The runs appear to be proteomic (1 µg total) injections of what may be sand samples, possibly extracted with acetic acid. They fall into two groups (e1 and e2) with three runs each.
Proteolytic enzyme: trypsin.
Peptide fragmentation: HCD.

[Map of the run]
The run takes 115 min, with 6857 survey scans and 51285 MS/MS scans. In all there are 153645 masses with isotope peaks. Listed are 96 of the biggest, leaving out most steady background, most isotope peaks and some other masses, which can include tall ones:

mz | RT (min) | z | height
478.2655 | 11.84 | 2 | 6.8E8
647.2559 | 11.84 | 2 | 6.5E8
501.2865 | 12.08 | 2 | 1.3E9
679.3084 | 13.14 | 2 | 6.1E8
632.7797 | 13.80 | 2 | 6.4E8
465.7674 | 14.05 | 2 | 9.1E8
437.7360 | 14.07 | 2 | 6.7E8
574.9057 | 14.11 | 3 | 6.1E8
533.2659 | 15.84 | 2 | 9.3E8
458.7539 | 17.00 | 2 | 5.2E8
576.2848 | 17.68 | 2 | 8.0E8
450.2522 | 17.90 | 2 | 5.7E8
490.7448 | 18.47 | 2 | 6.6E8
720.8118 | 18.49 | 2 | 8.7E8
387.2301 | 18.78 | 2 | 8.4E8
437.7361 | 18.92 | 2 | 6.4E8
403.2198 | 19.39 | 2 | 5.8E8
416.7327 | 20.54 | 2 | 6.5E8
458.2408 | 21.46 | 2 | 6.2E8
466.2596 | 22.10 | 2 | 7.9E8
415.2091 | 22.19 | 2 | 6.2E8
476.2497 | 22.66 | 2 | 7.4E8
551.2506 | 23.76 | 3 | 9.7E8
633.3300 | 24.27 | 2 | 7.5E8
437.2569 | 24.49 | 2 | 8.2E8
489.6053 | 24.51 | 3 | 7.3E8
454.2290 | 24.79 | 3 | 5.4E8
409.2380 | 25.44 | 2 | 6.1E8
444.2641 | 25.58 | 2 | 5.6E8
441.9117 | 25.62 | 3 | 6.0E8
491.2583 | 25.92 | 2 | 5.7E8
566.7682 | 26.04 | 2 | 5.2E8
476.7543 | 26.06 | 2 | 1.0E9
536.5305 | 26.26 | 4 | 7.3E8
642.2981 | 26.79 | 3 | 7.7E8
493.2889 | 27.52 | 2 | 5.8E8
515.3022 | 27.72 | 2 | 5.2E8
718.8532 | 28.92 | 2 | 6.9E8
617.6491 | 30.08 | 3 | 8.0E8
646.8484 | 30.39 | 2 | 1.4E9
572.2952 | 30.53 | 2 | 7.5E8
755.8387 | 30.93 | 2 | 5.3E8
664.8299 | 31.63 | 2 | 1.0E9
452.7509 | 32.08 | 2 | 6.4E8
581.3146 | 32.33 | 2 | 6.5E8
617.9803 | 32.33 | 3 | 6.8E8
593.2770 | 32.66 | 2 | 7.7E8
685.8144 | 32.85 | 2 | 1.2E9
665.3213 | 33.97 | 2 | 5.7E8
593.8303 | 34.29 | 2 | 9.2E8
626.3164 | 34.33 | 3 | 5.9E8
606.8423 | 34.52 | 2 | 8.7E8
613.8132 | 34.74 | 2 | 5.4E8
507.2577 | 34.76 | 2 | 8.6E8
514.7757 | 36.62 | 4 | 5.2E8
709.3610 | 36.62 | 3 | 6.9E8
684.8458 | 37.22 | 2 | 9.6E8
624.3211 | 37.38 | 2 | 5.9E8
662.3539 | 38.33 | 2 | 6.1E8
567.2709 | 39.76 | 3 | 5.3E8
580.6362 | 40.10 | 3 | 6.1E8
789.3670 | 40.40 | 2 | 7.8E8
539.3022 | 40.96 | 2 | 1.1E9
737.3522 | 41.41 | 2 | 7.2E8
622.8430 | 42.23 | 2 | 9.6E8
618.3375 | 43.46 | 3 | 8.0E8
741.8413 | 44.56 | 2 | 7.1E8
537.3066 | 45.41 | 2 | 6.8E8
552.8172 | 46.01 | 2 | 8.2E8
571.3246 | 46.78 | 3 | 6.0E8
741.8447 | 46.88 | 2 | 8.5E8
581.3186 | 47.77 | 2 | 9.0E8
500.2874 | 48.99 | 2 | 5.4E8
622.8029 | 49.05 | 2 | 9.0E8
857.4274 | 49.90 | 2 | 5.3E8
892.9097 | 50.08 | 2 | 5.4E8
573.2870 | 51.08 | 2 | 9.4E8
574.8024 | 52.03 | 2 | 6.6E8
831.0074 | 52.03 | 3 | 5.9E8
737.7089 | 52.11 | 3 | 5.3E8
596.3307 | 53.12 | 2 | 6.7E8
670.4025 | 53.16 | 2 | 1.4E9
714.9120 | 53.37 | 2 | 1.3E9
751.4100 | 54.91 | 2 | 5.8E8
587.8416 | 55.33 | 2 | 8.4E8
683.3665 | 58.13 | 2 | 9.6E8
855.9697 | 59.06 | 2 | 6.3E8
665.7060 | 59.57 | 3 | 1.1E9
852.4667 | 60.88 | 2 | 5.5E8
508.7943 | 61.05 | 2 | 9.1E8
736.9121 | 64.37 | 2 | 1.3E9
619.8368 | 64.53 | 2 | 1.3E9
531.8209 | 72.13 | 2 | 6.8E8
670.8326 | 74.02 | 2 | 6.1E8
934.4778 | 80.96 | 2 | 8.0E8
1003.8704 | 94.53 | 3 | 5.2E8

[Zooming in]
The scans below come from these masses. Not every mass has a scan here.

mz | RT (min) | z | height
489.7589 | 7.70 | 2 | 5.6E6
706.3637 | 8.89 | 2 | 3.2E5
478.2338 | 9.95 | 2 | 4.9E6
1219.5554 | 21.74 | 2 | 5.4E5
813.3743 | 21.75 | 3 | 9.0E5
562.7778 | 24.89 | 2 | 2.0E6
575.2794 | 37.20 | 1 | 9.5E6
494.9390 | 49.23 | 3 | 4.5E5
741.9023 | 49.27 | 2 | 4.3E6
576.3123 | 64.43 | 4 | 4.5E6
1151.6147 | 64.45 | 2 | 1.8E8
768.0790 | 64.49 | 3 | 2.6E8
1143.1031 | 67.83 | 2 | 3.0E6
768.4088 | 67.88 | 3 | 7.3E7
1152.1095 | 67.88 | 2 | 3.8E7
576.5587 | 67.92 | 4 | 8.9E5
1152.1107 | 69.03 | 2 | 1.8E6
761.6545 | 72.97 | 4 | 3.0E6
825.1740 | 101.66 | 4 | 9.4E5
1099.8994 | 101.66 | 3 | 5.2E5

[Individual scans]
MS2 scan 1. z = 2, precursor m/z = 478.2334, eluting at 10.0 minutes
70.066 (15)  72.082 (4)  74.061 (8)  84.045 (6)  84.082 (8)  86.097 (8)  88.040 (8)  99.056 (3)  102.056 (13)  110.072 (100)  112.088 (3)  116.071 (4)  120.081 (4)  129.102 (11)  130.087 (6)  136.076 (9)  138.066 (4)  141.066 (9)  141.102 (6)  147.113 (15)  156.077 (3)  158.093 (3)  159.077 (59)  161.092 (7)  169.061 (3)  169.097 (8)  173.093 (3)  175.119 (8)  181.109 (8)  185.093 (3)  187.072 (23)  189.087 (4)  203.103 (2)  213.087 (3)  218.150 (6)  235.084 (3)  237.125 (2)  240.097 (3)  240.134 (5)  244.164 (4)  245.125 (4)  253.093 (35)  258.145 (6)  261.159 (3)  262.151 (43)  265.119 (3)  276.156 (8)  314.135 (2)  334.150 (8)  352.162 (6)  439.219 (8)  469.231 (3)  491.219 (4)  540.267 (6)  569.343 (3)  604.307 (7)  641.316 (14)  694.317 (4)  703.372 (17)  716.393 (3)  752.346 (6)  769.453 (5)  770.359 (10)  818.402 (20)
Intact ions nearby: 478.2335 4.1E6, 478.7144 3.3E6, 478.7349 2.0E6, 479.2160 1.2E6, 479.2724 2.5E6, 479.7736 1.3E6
Assignment: HDVLNDSR
ID confidence: almost certain, 99%
Peak identities:
72.082 imm V
86.097 imm L/I
88.040 imm D
110.072 imm H
112.088 imm R-NH3
158.093 y1-NH3
175.119 y1
235.084 b2-H2O
245.125 y2-NH3
253.093 b2
262.151 y2
334.150 b3-H2O
352.162 b3
469.231 prec-H2O^2+
491.219 y4
604.307 y5
694.317 b6
703.372 y6
818.402 y7
Looks chimeric with: DAETTYEK (2+), giving y1 147.113, b2 187.072, y2 276.156, y3 439.219, y4 540.267, y5 641.316, y6 770.359

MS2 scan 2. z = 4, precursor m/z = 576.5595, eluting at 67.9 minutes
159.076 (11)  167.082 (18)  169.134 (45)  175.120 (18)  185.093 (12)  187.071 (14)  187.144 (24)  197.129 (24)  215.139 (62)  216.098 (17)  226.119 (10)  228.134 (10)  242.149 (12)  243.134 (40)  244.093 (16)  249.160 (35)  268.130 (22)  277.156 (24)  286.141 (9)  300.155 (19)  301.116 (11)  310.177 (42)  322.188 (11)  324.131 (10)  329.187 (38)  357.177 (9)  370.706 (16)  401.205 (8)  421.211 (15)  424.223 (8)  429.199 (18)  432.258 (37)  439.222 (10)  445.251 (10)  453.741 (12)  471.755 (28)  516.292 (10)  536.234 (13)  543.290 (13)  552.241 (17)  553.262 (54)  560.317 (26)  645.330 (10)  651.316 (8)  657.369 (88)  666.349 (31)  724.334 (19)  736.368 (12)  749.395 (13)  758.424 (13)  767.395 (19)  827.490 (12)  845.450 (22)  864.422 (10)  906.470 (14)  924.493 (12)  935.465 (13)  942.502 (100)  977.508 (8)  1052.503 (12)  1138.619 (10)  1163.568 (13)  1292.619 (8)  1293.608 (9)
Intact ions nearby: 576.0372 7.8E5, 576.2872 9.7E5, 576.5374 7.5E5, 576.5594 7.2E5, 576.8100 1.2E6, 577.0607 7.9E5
Assignment: YLFN(deam)GQLSAGLPVPSTPQGISR
ID confidence: highly likely, 90%
Not ruled out: YLFNGQ(deam)LSAGLPVPSTPQGISR - less likely, 5%
The site of the modification is ambiguous.
Peak identities for the leading candidate:
175.120 y1
216.098 internal SAG
242.149 internal AGL
249.160 a2
268.130 internal PST-H2O
277.156 b2
286.141 internal PST
301.116 internal N(deam)GQ
329.187 y6^2+
370.706 y7-H2O^2+
424.223 b3
432.258 y4
471.755 y9^2+
543.290 y5-NH3
560.317 y5
657.369 y6
724.334 b6
758.424 y7
845.450 y8
924.493 y9-H2O
942.502 y9
1052.503 b10
1138.619 y11

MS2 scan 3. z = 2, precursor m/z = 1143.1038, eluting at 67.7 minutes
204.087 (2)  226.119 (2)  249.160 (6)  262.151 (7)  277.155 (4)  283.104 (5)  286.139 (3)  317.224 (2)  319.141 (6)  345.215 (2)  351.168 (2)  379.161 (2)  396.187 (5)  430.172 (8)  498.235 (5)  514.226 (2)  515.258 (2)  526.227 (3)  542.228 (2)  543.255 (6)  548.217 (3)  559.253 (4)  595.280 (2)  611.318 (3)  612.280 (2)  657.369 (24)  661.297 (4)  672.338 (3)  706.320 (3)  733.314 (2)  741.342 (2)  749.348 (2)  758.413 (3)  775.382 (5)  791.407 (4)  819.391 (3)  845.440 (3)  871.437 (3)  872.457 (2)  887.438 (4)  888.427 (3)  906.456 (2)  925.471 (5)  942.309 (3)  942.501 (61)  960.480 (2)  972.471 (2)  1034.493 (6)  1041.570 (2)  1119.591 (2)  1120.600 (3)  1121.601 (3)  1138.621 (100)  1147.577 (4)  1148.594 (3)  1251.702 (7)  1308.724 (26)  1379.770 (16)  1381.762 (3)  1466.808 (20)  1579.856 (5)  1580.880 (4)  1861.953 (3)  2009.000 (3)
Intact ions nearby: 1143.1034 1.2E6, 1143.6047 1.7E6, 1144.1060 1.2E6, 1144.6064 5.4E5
Compared with scan 2, the neutral mass is about 18.02 Da lighter. Recurring here: that scan's b2, y6, y7, y8, y9 and y11. Shifted by that mass: that scan's b6 to 706.320, b10 to 1034.493.
Assignment: YLFNGQ(-nh3)LSAGLPVPSTPQGISR
ID confidence: about even, 55%
Not ruled out: YLFN(-nh3)GQLSAGLPVPSTPQGISR - less likely, 20%
The site of the modification is ambiguous.
Peak identities for the leading candidate:
226.119 internal PQ
249.160 a2
262.151 y2
277.155 b2
283.104 internal NGQ(-nh3)
286.139 internal PST
319.141 internal FNG
396.187 internal NGQ(-nh3)L
430.172 internal FNGQ(-nh3)
595.280 b5
657.369 y6
706.320 b6
758.413 y7
791.407 a7
819.391 b7
845.440 y8
888.427 b8-H2O
925.471 y9-NH3
942.501 y9
1034.493 b10
1041.570 y10
1120.600 y11-H2O
1121.601 y11-NH3
1138.621 y11
1147.577 b11
1251.702 y12
1308.724 y13
1379.770 y14
1466.808 y15
1579.856 y16
1861.953 y19

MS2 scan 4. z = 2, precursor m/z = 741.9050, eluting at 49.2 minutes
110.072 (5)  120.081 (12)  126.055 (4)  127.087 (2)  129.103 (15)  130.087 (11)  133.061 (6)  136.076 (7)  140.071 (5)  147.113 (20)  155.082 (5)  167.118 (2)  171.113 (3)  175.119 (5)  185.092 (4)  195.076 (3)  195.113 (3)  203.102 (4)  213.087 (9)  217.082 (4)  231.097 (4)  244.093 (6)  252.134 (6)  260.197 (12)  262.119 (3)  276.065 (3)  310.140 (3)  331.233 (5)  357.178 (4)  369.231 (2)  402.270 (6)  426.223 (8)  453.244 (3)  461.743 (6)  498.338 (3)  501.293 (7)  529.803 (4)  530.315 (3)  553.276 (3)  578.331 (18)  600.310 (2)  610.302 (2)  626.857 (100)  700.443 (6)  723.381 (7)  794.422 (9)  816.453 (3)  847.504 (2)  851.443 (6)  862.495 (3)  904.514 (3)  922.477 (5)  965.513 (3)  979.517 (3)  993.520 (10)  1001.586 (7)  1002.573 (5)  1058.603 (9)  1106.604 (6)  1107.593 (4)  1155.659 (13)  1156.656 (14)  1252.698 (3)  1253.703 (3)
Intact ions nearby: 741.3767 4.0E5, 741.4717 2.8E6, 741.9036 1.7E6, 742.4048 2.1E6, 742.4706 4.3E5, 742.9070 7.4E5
Assignment: ETPPGPGFGLQAALK
ID confidence: almost certain, 99%
Peak identities:
120.081 imm F
127.087 internal PG-CO
129.103 y1-H2O
130.087 y1-NH3
147.113 y1
155.082 internal PG
167.118 internal PP-CO
171.113 internal GL
195.113 internal PP
203.102 a2
213.087 b2-H2O
231.097 b2
252.134 internal PPG
260.197 y2
262.119 internal GFG
310.140 b3-H2O
331.233 y3
402.270 y4
501.293 y10^2+
529.803 y11^2+
553.276 internal PPGPGF
578.331 y12^2+
600.310 internal PGFGLQ
626.857 y13^2+
700.443 y7
847.504 y8
904.514 y9
1001.586 y10
1058.603 y11
1155.659 y12
1156.656 y12 isotope
1252.698 y13
1253.703 y13 isotope

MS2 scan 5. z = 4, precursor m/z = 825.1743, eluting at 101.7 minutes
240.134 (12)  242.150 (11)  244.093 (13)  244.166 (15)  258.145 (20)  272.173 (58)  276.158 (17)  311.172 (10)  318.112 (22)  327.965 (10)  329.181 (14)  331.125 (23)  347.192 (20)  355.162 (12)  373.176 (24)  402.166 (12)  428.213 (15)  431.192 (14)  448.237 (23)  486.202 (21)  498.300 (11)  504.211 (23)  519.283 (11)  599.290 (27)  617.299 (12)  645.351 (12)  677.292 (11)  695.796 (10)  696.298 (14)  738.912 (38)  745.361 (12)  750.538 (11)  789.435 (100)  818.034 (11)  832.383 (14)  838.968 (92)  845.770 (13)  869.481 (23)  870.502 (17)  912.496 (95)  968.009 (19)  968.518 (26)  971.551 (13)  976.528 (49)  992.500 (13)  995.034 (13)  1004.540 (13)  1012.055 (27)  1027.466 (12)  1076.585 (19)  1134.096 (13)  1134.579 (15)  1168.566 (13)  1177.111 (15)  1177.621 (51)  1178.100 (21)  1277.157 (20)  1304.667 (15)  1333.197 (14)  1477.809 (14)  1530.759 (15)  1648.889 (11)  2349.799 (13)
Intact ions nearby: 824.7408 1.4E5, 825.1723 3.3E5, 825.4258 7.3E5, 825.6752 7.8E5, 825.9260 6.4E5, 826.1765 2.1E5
Assignment: SVADMIQSLSDQAQFVTTTFRPELLATAEK
ID confidence: almost certain, 99%
Peak identities:
240.134 b3-H2O
242.150 internal IQ
244.093 internal DQ
258.145 b3
276.158 y2
318.112 internal ADM
329.181 y3-H2O
331.125 internal SDQ
347.192 y3
355.162 b4-H2O
373.176 b4
402.166 internal SDQA
448.237 y4
486.202 b5-H2O
504.211 b5
519.283 y5
599.290 b6-H2O
617.299 b6
738.912 y13^2+
745.361 b7
789.435 y14^2+
832.383 b8
838.968 y15^2+
912.496 y16^2+
968.009 y17-NH3^2+
968.518 y17-NH3^2+ isotope
971.551 y9
976.528 y17^2+
1012.055 y18^2+
1177.111 y21^2+
1277.157 y23^2+

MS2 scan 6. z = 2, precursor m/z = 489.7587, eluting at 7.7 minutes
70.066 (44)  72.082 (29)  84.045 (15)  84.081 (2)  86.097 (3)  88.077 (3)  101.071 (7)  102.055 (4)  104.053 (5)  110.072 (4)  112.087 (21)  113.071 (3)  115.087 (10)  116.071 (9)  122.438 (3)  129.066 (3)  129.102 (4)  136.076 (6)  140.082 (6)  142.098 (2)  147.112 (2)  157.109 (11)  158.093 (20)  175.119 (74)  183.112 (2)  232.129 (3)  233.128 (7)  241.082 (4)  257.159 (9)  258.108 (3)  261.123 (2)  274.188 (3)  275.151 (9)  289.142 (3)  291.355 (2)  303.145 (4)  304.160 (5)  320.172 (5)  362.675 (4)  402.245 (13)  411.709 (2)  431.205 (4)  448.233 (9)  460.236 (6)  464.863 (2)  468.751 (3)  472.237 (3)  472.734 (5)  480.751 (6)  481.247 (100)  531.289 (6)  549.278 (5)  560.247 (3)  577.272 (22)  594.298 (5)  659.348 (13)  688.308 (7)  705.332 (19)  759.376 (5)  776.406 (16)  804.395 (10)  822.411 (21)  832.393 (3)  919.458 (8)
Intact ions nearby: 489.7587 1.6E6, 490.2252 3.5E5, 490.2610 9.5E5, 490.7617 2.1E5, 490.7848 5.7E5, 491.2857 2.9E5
Assignment: RYQEQVR
ID confidence: almost certain, 99%
Peak identities:
72.082 imm V
84.045 imm E-H2O
101.071 imm Q
102.055 imm E
112.087 imm R-NH3
136.076 imm Y
157.109 y1-H2O
158.093 y1-NH3
175.119 y1
257.159 y2-NH3
258.108 internal QE
274.188 y2
289.142 b4^2+
303.145 b2-NH3
320.172 b2
402.245 y3
411.709 y6^2+
431.205 b3-NH3
448.233 b3
480.751 prec-H2O^2+
481.247 prec-NH3^2+
531.289 y4
549.278 a4
560.247 b4-NH3
577.272 b4
659.348 y5
688.308 b5-NH3
705.332 b5
776.406 a6
804.395 b6
822.411 y6

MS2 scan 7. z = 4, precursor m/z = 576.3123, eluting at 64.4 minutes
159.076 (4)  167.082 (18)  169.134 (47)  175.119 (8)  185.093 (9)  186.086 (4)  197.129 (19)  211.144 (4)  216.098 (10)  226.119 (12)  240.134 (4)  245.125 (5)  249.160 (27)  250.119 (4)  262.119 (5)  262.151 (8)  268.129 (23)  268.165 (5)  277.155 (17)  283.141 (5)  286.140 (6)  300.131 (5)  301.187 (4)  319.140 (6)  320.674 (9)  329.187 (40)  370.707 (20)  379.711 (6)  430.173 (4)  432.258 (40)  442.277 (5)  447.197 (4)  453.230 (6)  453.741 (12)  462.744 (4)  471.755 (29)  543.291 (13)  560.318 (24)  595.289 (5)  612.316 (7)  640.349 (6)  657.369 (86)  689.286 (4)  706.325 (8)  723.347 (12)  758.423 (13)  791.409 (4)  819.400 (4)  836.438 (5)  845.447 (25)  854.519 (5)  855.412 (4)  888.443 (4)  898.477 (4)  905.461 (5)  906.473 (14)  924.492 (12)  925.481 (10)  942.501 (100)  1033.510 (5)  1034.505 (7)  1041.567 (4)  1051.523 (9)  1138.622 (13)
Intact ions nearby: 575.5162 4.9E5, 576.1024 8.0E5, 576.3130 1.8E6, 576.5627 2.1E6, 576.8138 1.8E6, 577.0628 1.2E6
Relative to scan 2, the neutral mass is about 0.99 Da lighter. Recurring here: scan 2's y5, y6, y6^2+, y7, y8, y9, y9^2+ and y11. Moved by the same mass: that scan's b6 to 723.347, b10 to 1051.523.
Assignment: YLFNGQLSAGLPVPSTPQGISR
ID confidence: almost certain, 99%
Peak identities:
159.076 internal SA
167.082 internal PS-H2O
169.134 internal PV-CO
175.119 y1
185.093 internal PS
186.086 internal GQ
197.129 internal PV
211.144 internal LP
216.098 internal SAG
226.119 internal PQ
245.125 y2-NH3
249.160 a2
262.119 internal FN
262.151 y2
268.129 internal PST-H2O
268.165 internal GLP
277.155 b2
283.141 internal PQG
286.140 internal PST
300.131 internal NGQ
319.140 internal FNG
320.674 y6-NH3^2+
329.187 y6^2+
370.707 y7-H2O^2+
379.711 y7^2+
432.258 y4
447.197 internal FNGQ
471.755 y9^2+
543.291 y5-NH3
560.318 y5
595.289 b5
640.349 y6-NH3
657.369 y6
706.325 b6-NH3
723.347 b6
758.423 y7
819.400 b7-NH3
836.438 b7
845.447 y8
905.461 b8-H2O
924.492 y9-H2O
925.481 y9-NH3
942.501 y9
1033.510 b10-H2O
1034.505 b10-NH3
1041.567 y10
1051.523 b10
1138.622 y11

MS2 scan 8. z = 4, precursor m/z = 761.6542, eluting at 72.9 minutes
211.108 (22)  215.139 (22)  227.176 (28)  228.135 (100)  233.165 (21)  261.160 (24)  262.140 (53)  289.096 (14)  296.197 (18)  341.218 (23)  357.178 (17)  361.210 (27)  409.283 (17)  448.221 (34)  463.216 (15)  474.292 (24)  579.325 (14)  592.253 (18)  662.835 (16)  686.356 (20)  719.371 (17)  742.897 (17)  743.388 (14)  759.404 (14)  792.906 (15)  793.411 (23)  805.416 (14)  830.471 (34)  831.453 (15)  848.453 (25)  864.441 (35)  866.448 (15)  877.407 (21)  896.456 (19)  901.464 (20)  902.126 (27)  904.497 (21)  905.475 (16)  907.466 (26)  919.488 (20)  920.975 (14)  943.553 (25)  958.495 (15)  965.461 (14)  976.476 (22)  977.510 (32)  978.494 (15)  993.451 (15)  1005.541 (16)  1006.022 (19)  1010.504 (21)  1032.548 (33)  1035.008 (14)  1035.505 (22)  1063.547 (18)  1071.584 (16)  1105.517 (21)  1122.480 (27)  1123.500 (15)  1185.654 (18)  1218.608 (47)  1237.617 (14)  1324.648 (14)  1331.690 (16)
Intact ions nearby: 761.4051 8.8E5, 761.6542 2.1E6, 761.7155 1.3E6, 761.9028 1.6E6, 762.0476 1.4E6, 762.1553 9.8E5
Assignment: LLQHSPLDQPVTQFLSNINHQEDVLR selected as M+2
ID confidence: highly likely, 90%
Peak identities:
227.176 b2
579.325 b5
662.835 y11^2+
719.371 y12^2+
759.404 y6
792.906 y13^2+
793.411 y13^2+ isotope
896.456 y7
904.497 b8
907.466 y15^2+
1005.541 y17^2+
1010.504 y8
1032.548 b9
1237.617 y10
1324.648 y11

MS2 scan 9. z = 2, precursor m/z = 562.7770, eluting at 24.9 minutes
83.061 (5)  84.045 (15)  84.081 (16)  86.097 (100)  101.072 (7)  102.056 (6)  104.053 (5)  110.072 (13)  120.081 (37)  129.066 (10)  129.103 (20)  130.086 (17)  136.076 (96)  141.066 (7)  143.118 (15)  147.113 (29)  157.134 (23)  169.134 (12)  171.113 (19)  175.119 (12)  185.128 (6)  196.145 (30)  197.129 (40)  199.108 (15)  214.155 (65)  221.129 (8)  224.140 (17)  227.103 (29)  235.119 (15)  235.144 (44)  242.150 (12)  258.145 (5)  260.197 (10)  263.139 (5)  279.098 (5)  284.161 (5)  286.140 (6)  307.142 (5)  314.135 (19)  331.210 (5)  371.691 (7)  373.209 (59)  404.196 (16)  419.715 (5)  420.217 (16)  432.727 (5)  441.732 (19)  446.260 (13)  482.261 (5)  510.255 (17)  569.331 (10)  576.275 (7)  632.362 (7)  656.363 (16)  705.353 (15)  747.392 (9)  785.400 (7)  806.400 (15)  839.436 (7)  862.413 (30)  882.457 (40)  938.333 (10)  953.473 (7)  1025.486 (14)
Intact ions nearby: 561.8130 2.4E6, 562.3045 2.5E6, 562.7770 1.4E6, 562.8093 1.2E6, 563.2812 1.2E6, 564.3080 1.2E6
Assignment: VYDDSVGEIK
ID confidence: almost certain, 99%
Peak identities:
84.045 imm E-H2O
84.081 imm K-NH3
86.097 imm L/I
102.056 imm E
129.103 y1-H2O
130.086 y1-NH3
136.076 imm Y
147.113 y1
235.144 a2
260.197 y2
263.139 b2
286.140 internal VGE
446.260 y4
632.362 y6
747.392 y7
862.413 y8
1025.486 y9
Looks chimeric with: QLPESPVPEK (2+), giving b2 242.150, y3 373.209, y5 569.331, y6 656.363, y7 785.400, y8 882.457

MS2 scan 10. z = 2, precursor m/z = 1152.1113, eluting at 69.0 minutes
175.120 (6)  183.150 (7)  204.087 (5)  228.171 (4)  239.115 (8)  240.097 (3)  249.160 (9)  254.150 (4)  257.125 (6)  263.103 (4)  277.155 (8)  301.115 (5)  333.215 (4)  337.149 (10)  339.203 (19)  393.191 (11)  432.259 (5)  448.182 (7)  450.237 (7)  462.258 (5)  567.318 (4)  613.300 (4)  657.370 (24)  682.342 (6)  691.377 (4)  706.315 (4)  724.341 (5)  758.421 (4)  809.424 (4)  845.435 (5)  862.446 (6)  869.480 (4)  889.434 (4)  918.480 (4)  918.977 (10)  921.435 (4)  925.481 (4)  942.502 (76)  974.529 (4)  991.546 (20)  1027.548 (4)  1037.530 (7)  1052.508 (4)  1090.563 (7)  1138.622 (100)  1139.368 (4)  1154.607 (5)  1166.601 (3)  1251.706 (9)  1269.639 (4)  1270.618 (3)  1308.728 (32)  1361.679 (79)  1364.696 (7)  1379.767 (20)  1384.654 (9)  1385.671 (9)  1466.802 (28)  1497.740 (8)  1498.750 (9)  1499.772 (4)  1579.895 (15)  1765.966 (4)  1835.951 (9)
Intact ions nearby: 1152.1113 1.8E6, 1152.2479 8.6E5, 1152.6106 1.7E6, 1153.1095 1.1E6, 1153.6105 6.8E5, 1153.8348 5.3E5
Same neutral mass as scan 2, in a different charge state. Shared peaks include scan 2's b6, b10, y1, y4, y6, y7, y9 and y11.
Assignment: YLFN(deam)GQLSAGLPVPSTPQGISR
ID confidence: more likely than not, 70%
Not ruled out: YLFNGQ(deam)LSAGLPVPSTPQGISR - less likely, 25%
The site of the modification is ambiguous.
Peak identities for the leading candidate:
175.120 y1
249.160 a2
263.103 internal FN(deam)
277.155 b2
301.115 internal N(deam)GQ
339.203 internal AGLP
432.259 y4
448.182 internal FN(deam)GQ
657.370 y6
706.315 b6-H2O
724.341 b6
758.421 y7
925.481 y9-NH3
942.502 y9
1052.508 b10
1138.622 y11
1251.706 y12
1308.728 y13
1379.767 y14
1466.802 y15
1579.895 y16

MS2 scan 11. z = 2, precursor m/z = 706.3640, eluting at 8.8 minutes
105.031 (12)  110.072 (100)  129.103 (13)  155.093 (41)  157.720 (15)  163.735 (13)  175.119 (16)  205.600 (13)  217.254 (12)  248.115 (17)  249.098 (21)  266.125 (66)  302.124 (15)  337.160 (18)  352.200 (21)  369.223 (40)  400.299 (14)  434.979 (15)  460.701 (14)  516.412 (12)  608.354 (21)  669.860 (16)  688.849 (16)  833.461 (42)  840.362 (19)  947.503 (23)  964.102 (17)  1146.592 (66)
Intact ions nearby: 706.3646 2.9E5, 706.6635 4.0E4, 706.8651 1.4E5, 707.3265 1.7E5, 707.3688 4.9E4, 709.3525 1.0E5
Assignment: HQAQNPQPAAPPR
ID confidence: almost certain, 99%
Peak identities:
110.072 imm H
175.119 y1
248.115 b2-H2O
249.098 b2-NH3
266.125 b2
337.160 b3
352.200 y3-NH3
369.223 y3
608.354 y6
833.461 y8
947.503 y9
1146.592 y11

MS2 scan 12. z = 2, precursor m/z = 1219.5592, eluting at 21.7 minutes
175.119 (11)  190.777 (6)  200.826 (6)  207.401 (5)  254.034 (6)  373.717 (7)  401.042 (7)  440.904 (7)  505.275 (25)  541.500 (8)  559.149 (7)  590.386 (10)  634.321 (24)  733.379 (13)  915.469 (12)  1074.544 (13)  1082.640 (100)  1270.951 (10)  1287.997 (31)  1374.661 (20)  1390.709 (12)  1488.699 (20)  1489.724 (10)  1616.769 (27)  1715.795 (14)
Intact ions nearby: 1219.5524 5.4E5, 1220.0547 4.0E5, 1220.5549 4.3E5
Assignment: ASSSTSSDVQNGGGENGGIVETQTR
ID confidence: highly likely, 90%
Peak identities:
175.119 y1
505.275 y4
634.321 y5
733.379 y6
1074.544 y10
1374.661 y14
1488.699 y15
1616.769 y16

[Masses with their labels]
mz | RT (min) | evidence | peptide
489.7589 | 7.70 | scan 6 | RYQEQVR
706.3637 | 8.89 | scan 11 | HQAQNPQPAAPPR
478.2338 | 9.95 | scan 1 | HDVLNDSR
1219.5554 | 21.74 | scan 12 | ASSSTSSDVQNGGGENGGIVETQTR
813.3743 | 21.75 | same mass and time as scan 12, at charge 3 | ASSSTSSDVQNGGGENGGIVETQTR
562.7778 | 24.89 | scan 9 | VYDDSVGEIK
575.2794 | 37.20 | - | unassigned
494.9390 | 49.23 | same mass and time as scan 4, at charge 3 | ETPPGPGFGLQAALK
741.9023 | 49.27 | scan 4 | ETPPGPGFGLQAALK
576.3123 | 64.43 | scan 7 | YLFNGQLSAGLPVPSTPQGISR
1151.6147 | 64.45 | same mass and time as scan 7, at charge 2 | YLFNGQLSAGLPVPSTPQGISR
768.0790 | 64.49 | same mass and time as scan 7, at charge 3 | YLFNGQLSAGLPVPSTPQGISR
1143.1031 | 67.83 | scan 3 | YLFNGQ(-nh3)LSAGLPVPSTPQGISR (uncertain)
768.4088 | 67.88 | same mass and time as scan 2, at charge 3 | YLFN(deam)GQLSAGLPVPSTPQGISR (site uncertain)
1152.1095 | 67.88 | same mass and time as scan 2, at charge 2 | YLFN(deam)GQLSAGLPVPSTPQGISR (site uncertain)
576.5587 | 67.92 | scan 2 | YLFN(deam)GQLSAGLPVPSTPQGISR (site uncertain)
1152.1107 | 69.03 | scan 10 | YLFN(deam)GQLSAGLPVPSTPQGISR (site uncertain)
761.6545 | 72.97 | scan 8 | LLQHSPLDQPVTQFLSNINHQEDVLR selected as M+2
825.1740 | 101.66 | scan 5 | SVADMIQSLSDQAQFVTTTFRPELLATAEK
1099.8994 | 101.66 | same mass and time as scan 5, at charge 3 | SVADMIQSLSDQAQFVTTTFRPELLATAEK